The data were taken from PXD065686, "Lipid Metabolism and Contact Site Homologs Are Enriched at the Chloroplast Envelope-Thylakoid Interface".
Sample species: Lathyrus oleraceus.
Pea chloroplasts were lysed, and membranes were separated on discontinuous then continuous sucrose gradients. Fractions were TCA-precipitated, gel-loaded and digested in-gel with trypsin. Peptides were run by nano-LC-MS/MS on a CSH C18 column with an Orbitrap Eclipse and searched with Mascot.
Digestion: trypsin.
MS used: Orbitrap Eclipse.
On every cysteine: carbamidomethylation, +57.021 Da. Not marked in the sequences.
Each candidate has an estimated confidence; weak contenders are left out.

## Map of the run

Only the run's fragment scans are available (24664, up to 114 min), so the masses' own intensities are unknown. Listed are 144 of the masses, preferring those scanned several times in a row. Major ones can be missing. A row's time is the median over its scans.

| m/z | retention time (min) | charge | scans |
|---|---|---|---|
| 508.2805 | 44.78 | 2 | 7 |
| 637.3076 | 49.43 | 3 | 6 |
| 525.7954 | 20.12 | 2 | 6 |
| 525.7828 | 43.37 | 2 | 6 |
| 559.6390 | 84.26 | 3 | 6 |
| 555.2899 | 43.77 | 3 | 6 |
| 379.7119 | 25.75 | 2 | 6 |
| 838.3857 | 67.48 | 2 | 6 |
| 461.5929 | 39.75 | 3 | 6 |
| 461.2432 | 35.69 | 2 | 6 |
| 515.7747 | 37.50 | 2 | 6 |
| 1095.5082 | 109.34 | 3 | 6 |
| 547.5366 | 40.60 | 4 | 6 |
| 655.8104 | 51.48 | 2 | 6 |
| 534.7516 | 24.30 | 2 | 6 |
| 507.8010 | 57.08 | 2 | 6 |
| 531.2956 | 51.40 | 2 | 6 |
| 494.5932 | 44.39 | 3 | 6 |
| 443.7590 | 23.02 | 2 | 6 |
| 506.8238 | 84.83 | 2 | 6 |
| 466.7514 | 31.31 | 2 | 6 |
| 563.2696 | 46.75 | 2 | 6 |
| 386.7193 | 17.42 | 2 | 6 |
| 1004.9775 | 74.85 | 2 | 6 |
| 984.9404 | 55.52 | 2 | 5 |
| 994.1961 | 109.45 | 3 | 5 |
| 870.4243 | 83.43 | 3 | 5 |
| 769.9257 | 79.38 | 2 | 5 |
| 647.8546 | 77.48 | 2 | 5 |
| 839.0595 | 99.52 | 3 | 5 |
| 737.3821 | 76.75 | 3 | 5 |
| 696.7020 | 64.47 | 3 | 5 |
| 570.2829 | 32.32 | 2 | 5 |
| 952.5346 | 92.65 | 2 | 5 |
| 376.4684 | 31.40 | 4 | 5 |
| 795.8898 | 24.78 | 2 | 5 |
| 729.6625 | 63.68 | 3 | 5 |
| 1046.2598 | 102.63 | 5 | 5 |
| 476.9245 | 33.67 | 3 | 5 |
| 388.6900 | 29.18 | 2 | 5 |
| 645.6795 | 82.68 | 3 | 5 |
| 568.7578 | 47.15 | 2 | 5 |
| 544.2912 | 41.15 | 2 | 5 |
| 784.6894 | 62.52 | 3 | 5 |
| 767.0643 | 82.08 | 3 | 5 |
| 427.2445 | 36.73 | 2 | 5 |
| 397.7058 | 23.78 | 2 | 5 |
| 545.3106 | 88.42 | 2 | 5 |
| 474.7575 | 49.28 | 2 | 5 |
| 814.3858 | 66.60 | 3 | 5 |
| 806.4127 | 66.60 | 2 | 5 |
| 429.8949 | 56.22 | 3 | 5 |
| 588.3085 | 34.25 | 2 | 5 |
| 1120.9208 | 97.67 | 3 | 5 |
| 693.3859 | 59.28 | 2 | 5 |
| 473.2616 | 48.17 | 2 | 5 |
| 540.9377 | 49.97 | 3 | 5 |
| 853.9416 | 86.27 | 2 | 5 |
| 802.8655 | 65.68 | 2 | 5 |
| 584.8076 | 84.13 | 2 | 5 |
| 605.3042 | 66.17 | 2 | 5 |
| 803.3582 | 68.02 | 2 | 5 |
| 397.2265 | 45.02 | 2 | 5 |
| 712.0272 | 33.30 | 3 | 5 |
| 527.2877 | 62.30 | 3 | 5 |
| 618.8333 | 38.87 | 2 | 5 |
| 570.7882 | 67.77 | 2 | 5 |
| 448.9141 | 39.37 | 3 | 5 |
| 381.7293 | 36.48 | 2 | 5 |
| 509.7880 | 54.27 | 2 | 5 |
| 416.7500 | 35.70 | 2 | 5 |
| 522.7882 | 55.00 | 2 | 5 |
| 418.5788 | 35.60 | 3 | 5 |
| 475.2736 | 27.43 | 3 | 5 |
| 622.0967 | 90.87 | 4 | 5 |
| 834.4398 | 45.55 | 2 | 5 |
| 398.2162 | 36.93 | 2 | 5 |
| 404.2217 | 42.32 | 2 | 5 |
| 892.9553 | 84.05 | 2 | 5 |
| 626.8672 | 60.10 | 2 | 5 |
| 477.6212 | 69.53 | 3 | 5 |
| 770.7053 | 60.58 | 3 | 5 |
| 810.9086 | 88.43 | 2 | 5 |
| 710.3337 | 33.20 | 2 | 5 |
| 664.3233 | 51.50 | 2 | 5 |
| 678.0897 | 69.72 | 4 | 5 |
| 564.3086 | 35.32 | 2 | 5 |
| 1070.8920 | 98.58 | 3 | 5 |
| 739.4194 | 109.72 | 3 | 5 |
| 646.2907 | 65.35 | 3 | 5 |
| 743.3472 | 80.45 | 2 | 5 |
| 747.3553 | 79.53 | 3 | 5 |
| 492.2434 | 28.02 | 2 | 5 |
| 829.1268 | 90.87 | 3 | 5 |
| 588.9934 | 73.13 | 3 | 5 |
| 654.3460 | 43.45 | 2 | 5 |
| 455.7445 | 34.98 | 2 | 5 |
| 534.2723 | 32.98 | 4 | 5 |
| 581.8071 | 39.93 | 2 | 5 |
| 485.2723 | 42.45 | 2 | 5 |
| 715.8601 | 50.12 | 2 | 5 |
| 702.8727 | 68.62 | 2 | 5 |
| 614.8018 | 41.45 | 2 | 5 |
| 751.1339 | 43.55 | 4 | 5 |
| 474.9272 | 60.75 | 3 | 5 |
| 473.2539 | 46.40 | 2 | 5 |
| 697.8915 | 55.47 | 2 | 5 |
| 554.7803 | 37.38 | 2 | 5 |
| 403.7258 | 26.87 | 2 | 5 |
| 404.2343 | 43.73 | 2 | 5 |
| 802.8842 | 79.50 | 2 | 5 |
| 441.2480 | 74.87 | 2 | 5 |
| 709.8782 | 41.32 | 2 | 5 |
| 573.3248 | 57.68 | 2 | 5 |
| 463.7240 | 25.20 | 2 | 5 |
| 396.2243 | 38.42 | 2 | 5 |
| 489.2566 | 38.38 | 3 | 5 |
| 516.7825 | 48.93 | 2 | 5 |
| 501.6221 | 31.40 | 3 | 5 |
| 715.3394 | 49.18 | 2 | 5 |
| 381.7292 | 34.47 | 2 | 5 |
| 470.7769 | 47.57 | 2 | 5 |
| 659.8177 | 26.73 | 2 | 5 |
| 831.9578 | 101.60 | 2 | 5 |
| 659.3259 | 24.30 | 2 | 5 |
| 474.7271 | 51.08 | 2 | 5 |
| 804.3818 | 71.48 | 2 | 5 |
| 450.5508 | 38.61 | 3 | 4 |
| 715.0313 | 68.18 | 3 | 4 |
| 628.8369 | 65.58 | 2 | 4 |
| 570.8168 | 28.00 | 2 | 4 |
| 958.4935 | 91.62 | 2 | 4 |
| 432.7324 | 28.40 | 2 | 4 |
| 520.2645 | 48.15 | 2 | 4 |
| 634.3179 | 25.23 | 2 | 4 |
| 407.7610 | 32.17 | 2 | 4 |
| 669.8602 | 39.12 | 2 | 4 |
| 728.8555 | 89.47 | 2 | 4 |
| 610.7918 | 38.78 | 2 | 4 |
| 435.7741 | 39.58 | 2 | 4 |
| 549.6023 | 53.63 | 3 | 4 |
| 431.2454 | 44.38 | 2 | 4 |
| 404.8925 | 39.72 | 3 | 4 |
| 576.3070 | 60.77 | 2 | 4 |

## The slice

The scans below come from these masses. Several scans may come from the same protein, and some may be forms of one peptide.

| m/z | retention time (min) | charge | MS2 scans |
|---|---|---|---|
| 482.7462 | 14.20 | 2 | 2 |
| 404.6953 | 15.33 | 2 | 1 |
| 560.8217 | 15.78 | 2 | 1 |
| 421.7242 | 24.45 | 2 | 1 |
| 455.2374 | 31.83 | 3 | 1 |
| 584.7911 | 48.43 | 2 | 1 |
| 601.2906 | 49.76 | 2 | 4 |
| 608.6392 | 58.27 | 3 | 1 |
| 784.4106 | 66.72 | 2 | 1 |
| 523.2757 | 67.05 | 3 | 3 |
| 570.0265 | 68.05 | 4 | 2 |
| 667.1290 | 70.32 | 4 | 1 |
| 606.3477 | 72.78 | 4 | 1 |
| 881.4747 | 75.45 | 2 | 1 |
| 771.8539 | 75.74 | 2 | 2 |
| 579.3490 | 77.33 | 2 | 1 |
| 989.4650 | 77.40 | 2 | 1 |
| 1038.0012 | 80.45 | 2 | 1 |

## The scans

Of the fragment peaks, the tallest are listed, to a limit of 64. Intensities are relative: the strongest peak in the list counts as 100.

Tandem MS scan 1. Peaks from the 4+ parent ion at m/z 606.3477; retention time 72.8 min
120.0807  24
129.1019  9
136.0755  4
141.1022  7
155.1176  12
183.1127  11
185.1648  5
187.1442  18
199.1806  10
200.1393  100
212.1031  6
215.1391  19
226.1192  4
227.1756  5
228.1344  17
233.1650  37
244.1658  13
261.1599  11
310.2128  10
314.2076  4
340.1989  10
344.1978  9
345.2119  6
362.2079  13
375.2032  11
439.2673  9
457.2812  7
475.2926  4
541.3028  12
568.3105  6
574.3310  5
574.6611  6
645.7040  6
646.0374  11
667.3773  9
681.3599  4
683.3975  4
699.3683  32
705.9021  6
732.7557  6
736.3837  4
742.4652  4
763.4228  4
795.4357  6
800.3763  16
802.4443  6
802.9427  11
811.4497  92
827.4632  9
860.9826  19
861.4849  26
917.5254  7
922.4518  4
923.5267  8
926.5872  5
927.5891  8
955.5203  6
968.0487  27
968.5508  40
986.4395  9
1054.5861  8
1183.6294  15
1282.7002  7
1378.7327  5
What each peak is:
- imm. F, 120.0807
- y1-H2O, 129.1019
- int. IT-CO, 187.1442
- a2, 200.1393
- int. PN, 212.1031
- int. IT, 215.1391
- int. PQ, 226.1192
- b2, 228.1344
- int. IF-CO, 233.1650
- y2, 244.1658
- int. IF, 261.1599
- int. LVP, 310.2128
- int. TLV, 314.2076
- int. PNK, 340.1989
- int. FIT-H2O, 344.1978
- y3, 345.2119
- int. FIT, 362.2079
- b3, 375.2032
- int. VPNK, 439.2673
- int. IFIT, 475.2926
- y14+++, 541.3028
- int. PNKVE, 568.3105
- y15+++, 574.3310
- y15+++ iso1, 574.6611
- y17+++, 645.7040
- y17+++ iso1, 646.0374
- int. PNKVEV, 667.3773
- y6-H2O, 681.3599
- y18+++, 683.3975
- y6, 699.3683
- y12++, 705.9021
- y14-H2O++, 802.4443
- y14-NH3++, 802.9427
- y14++, 811.4497
- y7, 827.4632
- y15++, 860.9826
- y15++ iso1, 861.4849
- y16++, 917.5254
- y8, 955.5203
- y17++, 968.0487
- y17++ iso1, 968.5508
- y9, 1054.5861
- y10, 1183.6294
- y11, 1282.7002
Match: NIFITLVPNKVEVQKPQETPK
ID confidence: firm, 99%

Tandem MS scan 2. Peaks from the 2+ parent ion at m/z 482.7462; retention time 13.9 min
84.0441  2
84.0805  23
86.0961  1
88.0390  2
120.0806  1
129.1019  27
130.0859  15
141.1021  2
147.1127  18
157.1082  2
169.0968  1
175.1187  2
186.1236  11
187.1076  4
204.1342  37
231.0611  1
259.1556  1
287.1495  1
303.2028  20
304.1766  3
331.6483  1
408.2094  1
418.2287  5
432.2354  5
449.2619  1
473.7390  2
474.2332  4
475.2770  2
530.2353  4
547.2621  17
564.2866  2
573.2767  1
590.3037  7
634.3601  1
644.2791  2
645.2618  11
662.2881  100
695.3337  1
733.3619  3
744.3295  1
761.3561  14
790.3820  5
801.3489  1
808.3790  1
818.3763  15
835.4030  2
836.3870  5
What each peak is:
- imm. Q-NH3, 84.0441
- imm. K-NH3, 84.0805
- imm. D, 88.0390
- imm. F, 120.0806
- y1-H2O, 129.1019
- y1-NH3, 130.0859
- y1, 147.1127
- y2-H2O, 186.1236
- y2-NH3, 187.1076
- y2, 204.1342
- int. DD, 231.0611
- b2-NH3, 287.1495
- y3, 303.2028
- b2, 304.1766
- b5++, 331.6483
- y4, 418.2287
- b3, 432.2354
- precursor-H2O++, 473.7390
- precursor-NH3++, 474.2332
- b4-NH3, 530.2353
- b4, 547.2621
- b5-H2O, 644.2791
- b5-NH3, 645.2618
- b5, 662.2881
- a6, 733.3619
- b6-NH3, 744.3295
- b6, 761.3561
- a7, 790.3820
- b7-NH3, 801.3489
- y7, 808.3790
- b7, 818.3763
Match: RFQDDVGK
ID confidence: firm, 99%

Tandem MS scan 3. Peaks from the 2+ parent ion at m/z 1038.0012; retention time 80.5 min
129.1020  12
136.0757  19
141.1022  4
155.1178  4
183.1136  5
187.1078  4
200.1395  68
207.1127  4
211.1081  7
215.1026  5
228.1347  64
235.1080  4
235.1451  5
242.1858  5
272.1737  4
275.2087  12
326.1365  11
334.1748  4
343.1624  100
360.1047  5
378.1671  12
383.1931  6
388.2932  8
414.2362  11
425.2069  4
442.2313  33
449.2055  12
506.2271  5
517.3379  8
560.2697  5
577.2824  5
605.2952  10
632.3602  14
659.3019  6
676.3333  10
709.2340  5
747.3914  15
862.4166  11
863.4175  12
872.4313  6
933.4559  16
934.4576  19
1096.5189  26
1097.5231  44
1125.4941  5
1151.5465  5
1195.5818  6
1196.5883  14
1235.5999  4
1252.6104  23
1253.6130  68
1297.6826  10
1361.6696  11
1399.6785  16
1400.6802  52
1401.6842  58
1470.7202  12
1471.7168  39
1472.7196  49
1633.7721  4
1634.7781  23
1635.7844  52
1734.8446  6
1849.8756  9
What each peak is:
- y1-H2O, 129.1020
- imm. Y, 136.0757
- int. DV-CO, 187.1078
- a2, 200.1395
- int. YA-CO, 207.1127
- b2-NH3, 211.1081
- int. DV, 215.1026
- b2, 228.1347
- int. YA, 235.1080
- int. IK, 242.1858
- y2, 275.2087
- b3-NH3, 326.1365
- int. VYA, 334.1748
- b3, 343.1624
- int. DDE, 360.1047
- int. DVY, 378.1671
- y3, 388.2932
- a4, 414.2362
- b4-NH3, 425.2069
- b4, 442.2313
- int. DVYA, 449.2055
- y4, 517.3379
- b5, 605.2952
- y5, 632.3602
- b6-NH3, 659.3019
- b6, 676.3333
- y6, 747.3914
- y7, 862.4166
- y8, 933.4559
- y8 iso1, 934.4576
- y9, 1096.5189
- y10, 1195.5818
- y11, 1252.6104
- y12, 1399.6785
- y13, 1470.7202
- y14, 1633.7721
Match: NIDVYAFGVYADDDEIKK
ID confidence: firm, 99%

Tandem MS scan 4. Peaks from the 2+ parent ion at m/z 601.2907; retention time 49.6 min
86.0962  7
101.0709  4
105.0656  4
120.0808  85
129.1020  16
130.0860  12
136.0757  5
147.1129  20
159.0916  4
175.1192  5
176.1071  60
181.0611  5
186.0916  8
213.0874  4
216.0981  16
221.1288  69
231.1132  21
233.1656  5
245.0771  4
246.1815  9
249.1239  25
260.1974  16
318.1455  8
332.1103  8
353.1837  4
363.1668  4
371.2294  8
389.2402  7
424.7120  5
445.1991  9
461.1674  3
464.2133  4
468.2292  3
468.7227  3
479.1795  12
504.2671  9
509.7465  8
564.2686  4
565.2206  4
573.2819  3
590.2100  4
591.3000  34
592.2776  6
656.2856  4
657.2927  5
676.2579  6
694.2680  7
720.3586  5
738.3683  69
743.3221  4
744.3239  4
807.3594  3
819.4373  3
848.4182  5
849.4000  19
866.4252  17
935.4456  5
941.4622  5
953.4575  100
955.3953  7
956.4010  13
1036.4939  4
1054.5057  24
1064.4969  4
What each peak is:
- imm. L/I, 86.0962
- imm. Q, 101.0709
- imm. F, 120.0808
- y1-H2O, 129.1020
- y1-NH3, 130.0860
- y1, 147.1129
- int. SQ, 216.0981
- a2, 221.1288
- b2-H2O, 231.1132
- int. DE, 245.0771
- b2, 249.1239
- y2, 260.1974
- b3-H2O, 318.1455
- int. SDE, 332.1103
- int. SQF, 363.1668
- y3-H2O, 371.2294
- y3, 389.2402
- y7-H2O++, 424.7120
- b4, 464.2133
- y8-H2O++, 468.2292
- y8-NH3++, 468.7227
- int. FSDE, 479.1795
- y4, 504.2671
- y5, 591.3000
- y6-H2O, 720.3586
- y6, 738.3683
- y7-H2O, 848.4182
- y7-NH3, 849.4000
- y7, 866.4252
- y8-H2O, 935.4456
- y8, 953.4575
- y9-H2O, 1036.4939
- y9, 1054.5057
Match: FTSQFSDEIK
ID confidence: firm, 99%

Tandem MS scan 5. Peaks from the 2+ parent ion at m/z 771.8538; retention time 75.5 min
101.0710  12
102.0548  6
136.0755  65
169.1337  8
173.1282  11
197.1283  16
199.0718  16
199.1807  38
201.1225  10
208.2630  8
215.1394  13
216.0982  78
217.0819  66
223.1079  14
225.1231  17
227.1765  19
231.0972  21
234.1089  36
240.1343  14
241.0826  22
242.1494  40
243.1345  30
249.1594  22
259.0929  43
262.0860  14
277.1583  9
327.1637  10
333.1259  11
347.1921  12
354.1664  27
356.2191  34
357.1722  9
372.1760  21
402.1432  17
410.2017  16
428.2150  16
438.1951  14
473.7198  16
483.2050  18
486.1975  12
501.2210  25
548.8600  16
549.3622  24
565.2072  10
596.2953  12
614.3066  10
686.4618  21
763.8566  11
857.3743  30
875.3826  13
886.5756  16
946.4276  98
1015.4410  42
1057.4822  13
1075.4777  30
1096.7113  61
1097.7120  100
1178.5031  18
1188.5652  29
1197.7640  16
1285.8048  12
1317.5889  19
What each peak is:
- imm. Q, 101.0710
- a1, 102.0548
- imm. Y, 136.0755
- int. EI-CO, 215.1394
- y2-H2O, 216.0982
- y2-NH3, 217.0819
- int. EI-H2O, 225.1231
- a2, 231.0972
- y2, 234.1089
- b2-H2O, 241.0826
- int. LQ, 242.1494
- int. EI, 243.1345
- b2, 259.0929
- int. NM[Oxidation], 262.0860
- int. NM[Oxidation]A, 333.1259
- y3, 347.1921
- b3-H2O, 354.1664
- int. IEL, 356.2191
- b3, 372.1760
- b4-H2O, 483.2050
- b4, 501.2210
- b5-H2O, 596.2953
- b5, 614.3066
- b7-H2O, 857.3743
- b7, 875.3826
- b8, 946.4276
- b9-H2O, 1015.4410
- b10-H2O, 1178.5031
Match: EEIELNM[Oxidation]ASYLQS
ID confidence: firm, 99%
Probable second peptide in the scan: GSLSTPLTVVAAGLKK [z=2] - y7 686.4618, y9 886.5756, y11 1096.7113, y12 1197.7640

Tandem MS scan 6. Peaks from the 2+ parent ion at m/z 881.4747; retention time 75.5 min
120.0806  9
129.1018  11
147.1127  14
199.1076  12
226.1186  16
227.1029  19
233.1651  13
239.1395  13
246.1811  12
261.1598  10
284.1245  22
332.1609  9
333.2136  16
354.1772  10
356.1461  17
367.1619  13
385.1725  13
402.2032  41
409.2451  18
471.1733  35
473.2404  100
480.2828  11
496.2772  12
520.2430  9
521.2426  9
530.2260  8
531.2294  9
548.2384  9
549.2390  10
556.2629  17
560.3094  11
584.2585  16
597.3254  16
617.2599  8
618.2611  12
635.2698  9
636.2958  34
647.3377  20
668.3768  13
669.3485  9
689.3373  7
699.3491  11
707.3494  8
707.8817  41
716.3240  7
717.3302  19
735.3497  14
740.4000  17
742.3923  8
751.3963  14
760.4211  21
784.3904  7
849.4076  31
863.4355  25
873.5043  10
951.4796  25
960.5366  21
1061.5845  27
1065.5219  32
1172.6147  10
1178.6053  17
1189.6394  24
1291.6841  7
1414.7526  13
What each peak is:
- imm. F, 120.0806
- y1-H2O, 129.1018
- y1, 147.1127
- a2, 233.1651
- b2, 261.1598
- int. FSP, 332.1609
- int. PQQ, 354.1772
- y5, 560.3094
- y6, 647.3377
- y13++, 707.8817
- y14-H2O++, 742.3923
- y14++, 751.3963
- y7, 760.4211
- y8, 873.5043
- y9, 960.5366
- y10, 1061.5845
- y11-NH3, 1172.6147
- y11, 1189.6394
- y13, 1414.7526
Match: LFSPQQTSILSGNIEK
ID confidence: firm, 99%

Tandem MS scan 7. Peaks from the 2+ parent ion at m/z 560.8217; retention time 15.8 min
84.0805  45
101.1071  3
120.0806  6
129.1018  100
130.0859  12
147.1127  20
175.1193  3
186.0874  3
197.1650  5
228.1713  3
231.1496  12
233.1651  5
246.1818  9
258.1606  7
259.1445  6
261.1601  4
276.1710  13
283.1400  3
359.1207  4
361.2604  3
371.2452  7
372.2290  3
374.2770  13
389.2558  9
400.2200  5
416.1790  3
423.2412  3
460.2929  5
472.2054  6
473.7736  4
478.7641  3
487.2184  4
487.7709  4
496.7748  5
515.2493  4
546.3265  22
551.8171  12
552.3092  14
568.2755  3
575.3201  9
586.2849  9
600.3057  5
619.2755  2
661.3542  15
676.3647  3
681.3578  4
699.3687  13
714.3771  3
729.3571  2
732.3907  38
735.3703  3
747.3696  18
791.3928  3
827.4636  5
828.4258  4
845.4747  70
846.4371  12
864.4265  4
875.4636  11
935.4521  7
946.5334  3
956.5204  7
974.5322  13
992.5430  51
What each peak is:
- imm. K-NH3, 84.0805
- a1, 101.1071
- imm. F, 120.0806
- y1-H2O, 129.1018
- y1-NH3, 130.0859
- y1, 147.1127
- y2-H2O, 228.1713
- int. FL-CO, 233.1651
- y2, 246.1818
- b2-H2O, 258.1606
- b2-NH3, 259.1445
- int. FL, 261.1601
- b2, 276.1710
- int. ADGD, 359.1207
- a3, 361.2604
- b3-H2O, 371.2452
- b3-NH3, 372.2290
- y3, 374.2770
- b3, 389.2558
- int. GDKV, 400.2200
- int. DGDK, 416.1790
- y8++, 423.2412
- b4, 460.2929
- b9-H2O++, 478.7641
- b9++, 487.7709
- y9++, 496.7748
- y5, 546.3265
- precursor-H2O++, 551.8171
- precursor-NH3++, 552.3092
- b5, 575.3201
- y6, 661.3542
- y7-H2O, 714.3771
- b7-H2O, 729.3571
- y7, 732.3907
- b7, 747.3696
- y8-H2O, 827.4636
- y8, 845.4747
- b8, 875.4636
- a9, 946.5334
- b9-H2O, 956.5204
- b9, 974.5322
- y9, 992.5430
Match: KFLADGDKVK
ID confidence: firm, 99%

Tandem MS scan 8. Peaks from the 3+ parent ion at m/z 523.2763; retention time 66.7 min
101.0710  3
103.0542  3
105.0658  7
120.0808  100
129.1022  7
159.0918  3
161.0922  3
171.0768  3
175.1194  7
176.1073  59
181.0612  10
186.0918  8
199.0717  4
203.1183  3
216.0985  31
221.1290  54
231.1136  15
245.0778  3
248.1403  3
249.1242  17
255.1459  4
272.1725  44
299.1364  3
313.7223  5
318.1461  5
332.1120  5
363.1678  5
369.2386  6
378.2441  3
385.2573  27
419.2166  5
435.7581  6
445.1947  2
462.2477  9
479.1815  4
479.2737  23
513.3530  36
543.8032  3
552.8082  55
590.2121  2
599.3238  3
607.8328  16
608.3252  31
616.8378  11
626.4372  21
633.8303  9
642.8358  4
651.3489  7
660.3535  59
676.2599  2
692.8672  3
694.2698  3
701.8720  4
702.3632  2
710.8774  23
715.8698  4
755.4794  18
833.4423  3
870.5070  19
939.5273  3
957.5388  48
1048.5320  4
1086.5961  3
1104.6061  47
Against scan 4, the neutral mass is about 366.24 Da heavier. Recurring here: that scan's b2. Moved by the same mass: scan 4's y1 to 513.3530 (y4 here), y2 to 626.4372 (y5 here), y3 to 755.4794 (y6 here), y4 to 870.5070 (y7 here), y5 to 957.5388 (y8 here).
What each peak is:
- imm. Q, 101.0710
- imm. F, 120.0808
- y1, 175.1194
- int. SQ, 216.0985
- a2, 221.1290
- b2-H2O, 231.1136
- int. DE, 245.0778
- b2, 249.1242
- y2-NH3, 255.1459
- y2, 272.1725
- y5++, 313.7223
- b3-H2O, 318.1461
- int. SDE, 332.1120
- int. SQF, 363.1678
- y6-H2O++, 369.2386
- y6++, 378.2441
- y3, 385.2573
- y7++, 435.7581
- int. SDEI, 445.1947
- int. FSDE, 479.1815
- y8++, 479.2737
- y4, 513.3530
- y9-H2O++, 543.8032
- y9++, 552.8082
- y10-H2O++, 607.8328
- y10-NH3++, 608.3252
- y10++, 616.8378
- y5, 626.4372
- y11-H2O++, 651.3489
- y11++, 660.3535
- y12-H2O++, 701.8720
- y12-NH3++, 702.3632
- y12++, 710.8774
- y6, 755.4794
- y7, 870.5070
- y8-H2O, 939.5273
- y8, 957.5388
- y9-H2O, 1086.5961
- y9, 1104.6061
Match: FTSQFSDEIKIPR
ID confidence: firm, 99%

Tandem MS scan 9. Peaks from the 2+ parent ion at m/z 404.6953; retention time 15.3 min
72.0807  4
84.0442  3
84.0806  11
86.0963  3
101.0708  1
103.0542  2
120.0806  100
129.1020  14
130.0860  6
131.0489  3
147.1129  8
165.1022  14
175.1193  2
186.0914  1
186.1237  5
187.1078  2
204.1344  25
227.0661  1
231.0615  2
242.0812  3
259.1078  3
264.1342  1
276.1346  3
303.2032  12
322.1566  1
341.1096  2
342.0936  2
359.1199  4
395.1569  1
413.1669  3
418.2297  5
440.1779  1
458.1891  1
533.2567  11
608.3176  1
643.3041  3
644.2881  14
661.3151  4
Against scan 2, the neutral mass is about 156.10 Da lighter. The peaks in common include that scan's y1, y2, y3 and y4. Moved by the same mass: scan 2's b3 to 276.1346 (b2 here).
What each peak is:
- imm. V, 72.0807
- imm. Q-NH3, 84.0442
- imm. K-NH3, 84.0806
- imm. Q, 101.0708
- imm. F, 120.0806
- y1-H2O, 129.1020
- y1-NH3, 130.0860
- y1, 147.1129
- y2-H2O, 186.1237
- y2-NH3, 187.1078
- y2, 204.1344
- int. DD, 231.0615
- b2-NH3, 259.1078
- b2, 276.1346
- y3, 303.2032
- y6-H2O++, 322.1566
- int. QDD, 359.1199
- y4, 418.2297
- int. QDDV, 458.1891
- y5, 533.2567
- y6-H2O, 643.3041
- y6-NH3, 644.2881
- y6, 661.3151
Match: FQDDVGK
ID confidence: firm, 99%

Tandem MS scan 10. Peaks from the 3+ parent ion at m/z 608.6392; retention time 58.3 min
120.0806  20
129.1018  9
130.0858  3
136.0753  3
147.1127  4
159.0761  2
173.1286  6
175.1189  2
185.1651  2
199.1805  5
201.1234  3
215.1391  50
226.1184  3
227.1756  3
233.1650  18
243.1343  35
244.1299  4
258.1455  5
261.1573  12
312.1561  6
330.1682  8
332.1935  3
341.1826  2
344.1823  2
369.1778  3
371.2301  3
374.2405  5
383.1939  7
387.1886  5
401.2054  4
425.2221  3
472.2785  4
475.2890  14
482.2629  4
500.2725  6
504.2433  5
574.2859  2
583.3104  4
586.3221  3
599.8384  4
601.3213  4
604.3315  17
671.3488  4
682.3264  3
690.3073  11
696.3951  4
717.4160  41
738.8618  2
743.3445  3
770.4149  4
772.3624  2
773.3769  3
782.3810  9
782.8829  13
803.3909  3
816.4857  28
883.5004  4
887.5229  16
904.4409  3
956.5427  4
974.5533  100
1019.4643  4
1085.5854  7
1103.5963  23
What each peak is:
- imm. F, 120.0806
- y1-H2O, 129.1018
- y1-NH3, 130.0858
- y1, 147.1127
- y2-NH3, 201.1234
- a2, 233.1650
- b2, 261.1573
- y3, 332.1935
- y5, 504.2433
- y11++, 574.2859
- y13++, 682.3264
- y7, 690.3073
- y14++, 738.8618
- y15-H2O++, 773.3769
- y15++, 782.3810
- y15++ iso1, 782.8829
- y8, 803.3909
- y9, 904.4409
- y10, 1019.4643
Match: FLSLTDKDTLGEGDNAK
ID confidence: firm, 99%
Probable second peptide in the scan: IESAVLETLNK [z=2] - b2 243.1343, b3 330.1682, y3 374.2405, b4 401.2054, y4 475.2890, b5 500.2725, y5 604.3315, y6 717.4160, y7 816.4857, y8 887.5229, y9 974.5533, y10 1103.5963

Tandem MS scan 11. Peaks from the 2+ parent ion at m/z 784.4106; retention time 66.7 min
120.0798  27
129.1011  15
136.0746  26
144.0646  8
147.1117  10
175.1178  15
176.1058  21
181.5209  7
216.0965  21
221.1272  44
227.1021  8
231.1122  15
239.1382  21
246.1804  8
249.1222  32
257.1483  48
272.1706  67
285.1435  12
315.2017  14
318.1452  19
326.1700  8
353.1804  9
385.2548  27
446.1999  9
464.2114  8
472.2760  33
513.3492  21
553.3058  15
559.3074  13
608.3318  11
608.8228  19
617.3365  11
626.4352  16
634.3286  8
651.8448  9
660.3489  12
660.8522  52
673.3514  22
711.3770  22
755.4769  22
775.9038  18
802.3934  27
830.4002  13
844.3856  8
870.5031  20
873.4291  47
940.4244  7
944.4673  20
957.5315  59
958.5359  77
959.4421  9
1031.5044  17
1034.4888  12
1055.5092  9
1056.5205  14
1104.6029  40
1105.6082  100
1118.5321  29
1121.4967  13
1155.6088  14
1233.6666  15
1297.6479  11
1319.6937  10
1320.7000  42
The same neutral mass as scan 8, at another charge and at about the same time. The peaks in common include that scan's y3, y4, y5, y6, y7, y8, y9 and y11++.
What each peak is:
- imm. F, 120.0798
- y1, 175.1178
- a2, 221.1272
- b2-H2O, 231.1122
- b2, 249.1222
- y2, 272.1706
- b3-H2O, 318.1452
- y3, 385.2548
- b4-H2O, 446.1999
- b4, 464.2114
- y4, 513.3492
- y5, 626.4352
- y11++, 660.3489
- y6, 755.4769
- y7, 870.5031
- y8, 957.5315
- y9, 1104.6029
- y11, 1319.6937
Match: FTSQFSDEIKIPR
ID confidence: firm, 99%

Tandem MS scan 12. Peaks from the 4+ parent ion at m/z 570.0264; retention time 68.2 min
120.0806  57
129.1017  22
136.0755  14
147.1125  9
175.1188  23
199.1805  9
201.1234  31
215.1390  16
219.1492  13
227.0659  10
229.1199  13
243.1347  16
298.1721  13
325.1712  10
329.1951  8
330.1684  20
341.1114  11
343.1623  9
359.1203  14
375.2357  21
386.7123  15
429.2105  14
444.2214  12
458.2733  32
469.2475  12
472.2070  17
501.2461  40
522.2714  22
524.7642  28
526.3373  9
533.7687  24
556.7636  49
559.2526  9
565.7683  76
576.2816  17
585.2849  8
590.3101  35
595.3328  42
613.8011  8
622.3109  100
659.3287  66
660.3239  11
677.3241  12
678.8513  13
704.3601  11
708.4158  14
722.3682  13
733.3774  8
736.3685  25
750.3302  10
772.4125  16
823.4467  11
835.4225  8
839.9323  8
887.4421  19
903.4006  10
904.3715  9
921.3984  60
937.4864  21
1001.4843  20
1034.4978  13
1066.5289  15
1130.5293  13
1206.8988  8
What each peak is:
- imm. F, 120.0806
- y1, 175.1188
- int. TV, 201.1234
- int. LE-CO, 215.1390
- int. DL, 229.1199
- int. LE, 243.1347
- y5-CH4SO++, 298.1721
- y5++, 330.1684
- int. END-H2O, 341.1114
- int. NDI, 343.1623
- int. END, 359.1203
- y3, 375.2357
- y6++, 386.7123
- b4, 429.2105
- y7++, 444.2214
- y4-CH4SO, 458.2733
- y8-CH4SO++, 469.2475
- int. LEND, 472.2070
- y8++, 501.2461
- y4, 522.2714
- y9-CH4SO++, 533.7687
- y9-H2O++, 556.7636
- b5-NH3, 559.2526
- y9++, 565.7683
- b5, 576.2816
- y10-CH4SO++, 590.3101
- y5-CH4SO, 595.3328
- y10-NH3++, 613.8011
- y10++, 622.3109
- y5, 659.3287
- b6, 677.3241
- y11++, 678.8513
- y6-CH4SO, 708.4158
- y12++, 736.3685
- y6, 772.4125
- y7-CH4SO, 823.4467
- y7, 887.4421
- b8-NH3, 904.3715
- b8, 921.3984
- y8-CH4SO, 937.4864
- y8, 1001.4843
- y9-CH4SO, 1066.5289
- y9, 1130.5293
Match: GNKEFTEDLLENDIHM[Oxidation]TVR
ID confidence: firm, 99%

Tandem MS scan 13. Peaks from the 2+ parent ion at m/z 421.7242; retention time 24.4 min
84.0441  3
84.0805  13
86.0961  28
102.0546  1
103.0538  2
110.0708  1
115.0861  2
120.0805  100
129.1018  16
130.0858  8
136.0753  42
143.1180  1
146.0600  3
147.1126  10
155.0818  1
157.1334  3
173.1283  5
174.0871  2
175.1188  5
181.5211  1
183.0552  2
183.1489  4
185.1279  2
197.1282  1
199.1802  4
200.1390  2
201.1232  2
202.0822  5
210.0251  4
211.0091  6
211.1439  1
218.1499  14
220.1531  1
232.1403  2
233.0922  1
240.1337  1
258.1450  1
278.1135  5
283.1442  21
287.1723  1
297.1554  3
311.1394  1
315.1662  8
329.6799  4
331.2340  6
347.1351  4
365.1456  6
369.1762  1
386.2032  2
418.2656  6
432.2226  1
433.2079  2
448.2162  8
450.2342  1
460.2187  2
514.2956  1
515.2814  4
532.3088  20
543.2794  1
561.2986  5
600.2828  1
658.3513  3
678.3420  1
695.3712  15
What each peak is:
- imm. K-NH3, 84.0805
- imm. L/I, 86.0961
- imm. F, 120.0805
- y1-H2O, 129.1018
- y1-NH3, 130.0858
- imm. Y, 136.0753
- y1, 147.1126
- int. LA-CO, 157.1334
- int. NS-CO, 174.0871
- int. LA, 185.1279
- y2-H2O, 200.1390
- y2-NH3, 201.1232
- int. NS, 202.0822
- y2, 218.1499
- y5-NH3++, 258.1450
- int. YN, 278.1135
- a2, 283.1442
- int. NSL-H2O, 297.1554
- b2, 311.1394
- int. NSL, 315.1662
- y3, 331.2340
- int. YNS-H2O, 347.1351
- int. YNS, 365.1456
- int. NSLA, 386.2032
- y4, 418.2656
- y5-H2O, 514.2956
- y5-NH3, 515.2814
- y5, 532.3088
- y6-NH3, 678.3420
- y6, 695.3712
Match: FYNSLAK
ID confidence: firm, 99%

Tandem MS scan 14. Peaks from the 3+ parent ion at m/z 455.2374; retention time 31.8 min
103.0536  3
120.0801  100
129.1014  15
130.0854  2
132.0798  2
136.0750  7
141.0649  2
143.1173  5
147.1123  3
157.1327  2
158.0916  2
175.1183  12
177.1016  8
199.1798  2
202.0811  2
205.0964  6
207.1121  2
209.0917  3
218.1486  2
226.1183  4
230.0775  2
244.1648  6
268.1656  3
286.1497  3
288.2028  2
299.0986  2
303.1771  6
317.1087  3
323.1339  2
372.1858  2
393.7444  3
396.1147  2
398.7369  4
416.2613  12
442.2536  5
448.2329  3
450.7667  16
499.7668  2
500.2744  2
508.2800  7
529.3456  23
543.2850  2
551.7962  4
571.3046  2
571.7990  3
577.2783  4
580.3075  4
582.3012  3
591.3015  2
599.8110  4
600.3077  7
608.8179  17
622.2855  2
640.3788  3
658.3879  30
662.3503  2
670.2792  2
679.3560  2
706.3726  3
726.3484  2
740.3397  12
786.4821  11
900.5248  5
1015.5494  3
What each peak is:
- imm. F, 120.0801
- y1-NH3, 158.0916
- y1, 175.1183
- a2, 177.1016
- int. GGS, 202.0811
- b2, 205.0964
- int. DN, 230.0775
- y2-NH3, 286.1497
- int. SDN-H2O, 299.0986
- y2, 303.1771
- int. SDN, 317.1087
- int. NKE, 372.1858
- y6++, 393.7444
- y3, 416.2613
- y7-NH3++, 442.2536
- y7++, 450.7667
- y8-NH3++, 499.7668
- y8++, 508.2800
- y4, 529.3456
- y9-NH3++, 543.2850
- y9++, 551.7962
- y10-H2O++, 571.3046
- y10-NH3++, 571.7990
- y10++, 580.3075
- y11-H2O++, 599.8110
- y11-NH3++, 600.3077
- y11++, 608.8179
- y5-H2O, 640.3788
- y5, 658.3879
- y6, 786.4821
- y7, 900.5248
- y8, 1015.5494
Match: FGGSDNKELLQR
ID confidence: firm, 99%

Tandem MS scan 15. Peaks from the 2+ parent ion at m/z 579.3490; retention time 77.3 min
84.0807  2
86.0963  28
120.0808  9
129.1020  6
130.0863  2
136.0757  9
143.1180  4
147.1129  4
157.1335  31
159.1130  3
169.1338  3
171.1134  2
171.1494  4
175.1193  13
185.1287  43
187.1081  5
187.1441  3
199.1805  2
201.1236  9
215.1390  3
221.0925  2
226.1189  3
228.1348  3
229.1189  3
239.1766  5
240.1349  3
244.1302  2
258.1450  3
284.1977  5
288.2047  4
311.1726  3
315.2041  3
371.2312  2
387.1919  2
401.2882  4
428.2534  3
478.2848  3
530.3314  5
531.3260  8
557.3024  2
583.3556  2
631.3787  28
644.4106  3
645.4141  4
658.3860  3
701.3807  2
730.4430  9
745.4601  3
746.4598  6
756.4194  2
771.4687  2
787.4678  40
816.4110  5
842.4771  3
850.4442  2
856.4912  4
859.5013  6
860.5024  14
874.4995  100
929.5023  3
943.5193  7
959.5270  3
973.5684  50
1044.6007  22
What each peak is:
- imm. L/I, 86.0963
- int. AV-CO, 143.1180
- a2, 157.1335
- int. VS-CO, 159.1130
- int. AV, 171.1134
- y1, 175.1193
- b2, 185.1287
- int. VS, 187.1081
- int. VT, 201.1236
- int. VSG-H2O, 226.1189
- int. AVS-H2O, 240.1349
- int. VSG, 244.1302
- int. AVS, 258.1450
- b3, 284.1977
- y2, 288.2047
- b4, 371.2312
- y3, 401.2882
- b5, 428.2534
- y9-H2O++, 478.2848
- y4, 530.3314
- y5, 631.3787
- y6, 730.4430
- y7, 787.4678
- y8-H2O, 856.4912
- y8, 874.4995
- y9, 973.5684
- y10, 1044.6007
Match: IAVSGVTELLR
ID confidence: firm, 99%
Probable second peptide in the scan: LAINTIGSLVR [z=2] - y5 531.3260, y6 644.4106, y7 745.4601, y8 859.5013

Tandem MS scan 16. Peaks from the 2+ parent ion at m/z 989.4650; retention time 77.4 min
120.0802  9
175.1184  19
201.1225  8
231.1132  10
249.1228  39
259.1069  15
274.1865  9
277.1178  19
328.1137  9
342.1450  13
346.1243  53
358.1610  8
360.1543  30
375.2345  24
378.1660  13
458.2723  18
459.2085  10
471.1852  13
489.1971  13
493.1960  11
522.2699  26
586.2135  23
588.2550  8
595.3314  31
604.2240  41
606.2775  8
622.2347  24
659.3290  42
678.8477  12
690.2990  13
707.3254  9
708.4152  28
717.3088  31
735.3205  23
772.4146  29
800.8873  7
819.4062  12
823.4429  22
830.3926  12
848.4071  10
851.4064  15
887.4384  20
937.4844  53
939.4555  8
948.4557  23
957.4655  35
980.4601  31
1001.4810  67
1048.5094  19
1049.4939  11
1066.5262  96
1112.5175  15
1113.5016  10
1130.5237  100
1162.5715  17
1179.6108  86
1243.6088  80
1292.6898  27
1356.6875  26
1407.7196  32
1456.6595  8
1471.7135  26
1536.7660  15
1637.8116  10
Relative to scan 12, this peptide measures about 299.16 Da lighter. Shared peaks include scan 12's y3, y4, y5, y6, y7, y8, y9 and y11++. Moved by the same mass: scan 12's b5 to 277.1178 (b2 here), b6 to 378.1660 (b3 here), b8 to 622.2347 (b5 here).
What each peak is:
- imm. F, 120.0802
- y1, 175.1184
- int. TV, 201.1225
- a2, 249.1228
- b2-H2O, 259.1069
- y2, 274.1865
- b2, 277.1178
- int. TED-H2O, 328.1137
- int. TED, 346.1243
- int. EDL, 358.1610
- b3-H2O, 360.1543
- y3, 375.2345
- b3, 378.1660
- y4-CH4SO, 458.2723
- int. TEDL, 459.2085
- b4-H2O, 489.1971
- int. FTED, 493.1960
- y4, 522.2699
- y5-CH4SO, 595.3314
- b5-H2O, 604.2240
- b5, 622.2347
- y5, 659.3290
- y11++, 678.8477
- a6, 707.3254
- y6-CH4SO, 708.4152
- b6-H2O, 717.3088
- b6, 735.3205
- y6, 772.4146
- y13++, 800.8873
- y14-CH4SO++, 819.4062
- y7-CH4SO, 823.4429
- b7-H2O, 830.3926
- b7, 848.4071
- y14++, 851.4064
- y7, 887.4384
- y8-CH4SO, 937.4844
- precursor-CH4SO++, 957.4655
- precursor-H2O++, 980.4601
- y8, 1001.4810
- y9-CH4SO, 1066.5262
- y9-H2O, 1112.5175
- y9-NH3, 1113.5016
- y9, 1130.5237
- y10-CH4SO, 1179.6108
- y10, 1243.6088
- y11-CH4SO, 1292.6898
- y11, 1356.6875
- y12-CH4SO, 1407.7196
- b12, 1456.6595
- y12, 1471.7135
- y13-CH4SO, 1536.7660
- y14-CH4SO, 1637.8116
Match: EFTEDLLENDIHM[Oxidation]TVR
ID confidence: firm, 99%

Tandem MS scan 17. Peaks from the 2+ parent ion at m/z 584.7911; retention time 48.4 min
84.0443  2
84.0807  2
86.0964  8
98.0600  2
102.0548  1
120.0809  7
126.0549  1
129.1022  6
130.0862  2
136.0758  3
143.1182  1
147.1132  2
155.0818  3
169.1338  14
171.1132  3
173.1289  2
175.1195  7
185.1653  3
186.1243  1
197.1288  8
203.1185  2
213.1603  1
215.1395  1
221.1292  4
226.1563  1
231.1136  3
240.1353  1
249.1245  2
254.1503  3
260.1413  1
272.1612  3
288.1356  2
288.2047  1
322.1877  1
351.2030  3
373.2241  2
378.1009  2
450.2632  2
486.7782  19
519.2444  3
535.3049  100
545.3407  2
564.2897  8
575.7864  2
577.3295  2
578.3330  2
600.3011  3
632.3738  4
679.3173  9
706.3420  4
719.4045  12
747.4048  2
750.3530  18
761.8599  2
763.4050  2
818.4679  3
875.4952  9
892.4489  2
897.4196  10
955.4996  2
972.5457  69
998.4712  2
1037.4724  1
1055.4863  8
What each peak is:
- imm. Q-NH3, 84.0443
- imm. L/I, 86.0964
- imm. F, 120.0809
- a2, 143.1182
- b2, 171.1132
- y1, 175.1195
- b3-H2O, 254.1503
- b3, 272.1612
- y2, 322.1877
- y9-H2O++, 519.2444
- y4, 564.2897
- precursor-H2O++, 575.7864
- y5, 679.3173
- y6, 750.3530
- y7, 897.4196
- y8, 998.4712
- y9-H2O, 1037.4724
- y9, 1055.4863
Match: IGTFADNQFR
ID confidence: firm, 99%
Probable second peptide in the scan: VPPGVSSGSILR [z=2] - b2 197.1288, y2 288.2047, b4 351.2030, y5 545.3407, y6 632.3738, y7 719.4045, y9 875.4952, y10 972.5457

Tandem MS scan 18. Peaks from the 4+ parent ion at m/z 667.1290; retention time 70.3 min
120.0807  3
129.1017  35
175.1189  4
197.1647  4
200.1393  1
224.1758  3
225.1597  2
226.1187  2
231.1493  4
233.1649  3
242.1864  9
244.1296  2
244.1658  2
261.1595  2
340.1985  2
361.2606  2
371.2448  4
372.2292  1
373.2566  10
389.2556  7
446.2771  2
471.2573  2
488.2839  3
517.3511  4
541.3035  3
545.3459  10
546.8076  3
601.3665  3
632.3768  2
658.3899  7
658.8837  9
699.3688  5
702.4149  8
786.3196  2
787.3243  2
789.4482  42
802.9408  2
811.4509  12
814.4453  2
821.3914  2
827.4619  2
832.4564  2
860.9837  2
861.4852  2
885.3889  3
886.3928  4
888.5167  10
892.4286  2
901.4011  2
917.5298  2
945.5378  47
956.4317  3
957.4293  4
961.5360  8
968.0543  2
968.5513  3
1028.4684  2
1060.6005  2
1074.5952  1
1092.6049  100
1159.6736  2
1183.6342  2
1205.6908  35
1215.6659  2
Relative to scan 1, the neutral mass is about 243.13 Da heavier. Shared peaks include scan 1's y6, y7, y10, y14++, y14+++, y15++, y16++ and y17++. Moved by the same mass: scan 1's b2 to 471.2573 (b4 here).
What each peak is:
- imm. F, 120.0807
- y1-H2O, 129.1017
- b2-H2O, 226.1187
- b2, 244.1296
- y2, 244.1658
- b4, 471.2573
- y14+++, 541.3035
- y6, 699.3688
- y14-NH3++, 802.9408
- y14++, 811.4509
- b7-H2O, 814.4453
- y7, 827.4619
- b7, 832.4564
- y15++, 860.9837
- y15++ iso1, 861.4852
- y16++, 917.5298
- b8, 945.5378
- y17++, 968.0543
- y17++ iso1, 968.5513
- y10, 1183.6342
Match: DKNIFITLVPNKVEVQKPQETPK
ID confidence: good, 90%
Probable second peptide in the scan: KLFGVSTLDVVR [z=2] - y1 175.1189, b2 242.1864, y3 373.2566, b3 389.2556, b4 446.2771, y4 488.2839, b5 545.3459, y5 601.3665, b6 632.3768, y6 702.4149, y7 789.4482, y8 888.5167, b9 961.5360, b10 1060.6005, y10 1092.6049, b11 1159.6736, y11 1205.6908

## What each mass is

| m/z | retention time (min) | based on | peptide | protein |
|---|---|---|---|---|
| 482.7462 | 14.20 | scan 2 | RFQDDVGK | Translation initiation factor IF-3 (A0A9D5APJ7) |
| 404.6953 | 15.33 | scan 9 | FQDDVGK | Translation initiation factor IF-3 (A0A9D5APJ7) |
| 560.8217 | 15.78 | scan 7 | KFLADGDKVK | Translation initiation factor IF-3 (A0A9D5APJ7) |
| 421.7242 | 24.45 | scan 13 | FYNSLAK | Endoplasmin homolog (A0A9D4VYL1) |
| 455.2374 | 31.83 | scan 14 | FGGSDNKELLQR | Chalcone isomerase domain-containing protein (A0A9D4XV48) |
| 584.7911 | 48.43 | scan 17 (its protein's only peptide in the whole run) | IGTFADNQFR | starch synthase (A0A9D4WNH1) (rests on one peptide) |
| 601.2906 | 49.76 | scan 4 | FTSQFSDEIK | Chalcone isomerase domain-containing protein (A0A9D4XV48) |
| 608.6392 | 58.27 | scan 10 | FLSLTDKDTLGEGDNAK | Endoplasmin homolog (A0A9D4VYL1) |
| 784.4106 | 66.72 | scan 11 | FTSQFSDEIKIPR | Chalcone isomerase domain-containing protein (A0A9D4XV48) |
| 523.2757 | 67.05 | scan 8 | FTSQFSDEIKIPR | Chalcone isomerase domain-containing protein (A0A9D4XV48) |
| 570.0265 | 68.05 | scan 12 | GNKEFTEDLLENDIHM[Oxidation]TVR | Chalcone isomerase domain-containing protein (A0A9D4XV48) |
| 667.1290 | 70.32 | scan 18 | DKNIFITLVPNKVEVQKPQETPK | Translation initiation factor IF-3 (A0A9D5APJ7) |
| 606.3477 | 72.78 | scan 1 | NIFITLVPNKVEVQKPQETPK | Translation initiation factor IF-3 (A0A9D5APJ7) |
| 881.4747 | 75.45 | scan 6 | LFSPQQTSILSGNIEK | NTF2-like domain-containing protein (A0A9D5AAE6) |
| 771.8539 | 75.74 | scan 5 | EEIELNM[Oxidation]ASYLQS | Chalcone isomerase domain-containing protein (A0A9D4XV48) |
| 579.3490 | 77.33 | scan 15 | IAVSGVTELLR | NTF2-like domain-containing protein (A0A9D5AAE6) |
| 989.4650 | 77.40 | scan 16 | EFTEDLLENDIHM[Oxidation]TVR | Chalcone isomerase domain-containing protein (A0A9D4XV48) |
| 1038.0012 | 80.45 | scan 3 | NIDVYAFGVYADDDEIKK | Chalcone isomerase domain-containing protein (A0A9D4XV48) |

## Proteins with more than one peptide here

- Scans 1, 2, 7, 9 and 18: 5 peptides of Translation initiation factor IF-3 (KIW84_040294, A0A9D5APJ7). These scans cover residues 177-186, 208-215 and 226-248 of its 261 residues.
- Scans 3, 4, 5, 8, 11, 12, 14 and 16: 7 peptides of Chalcone isomerase domain-containing protein (KIW84_032202, A0A9D4XV48). These scans cover residues 115-132, 148-166, 194-218 and 269-281 of its 281 residues.
- Scans 6 and 15: 2 peptides of NTF2-like domain-containing protein (KIW84_063967, A0A9D5AAE6). These scans cover residues 50-76 of its 225 residues.
- Scans 10 and 13: 2 peptides of Endoplasmin homolog (KIW84_060072, A0A9D4VYL1). These scans cover residues 122-138 and 366-372 of its 817 residues.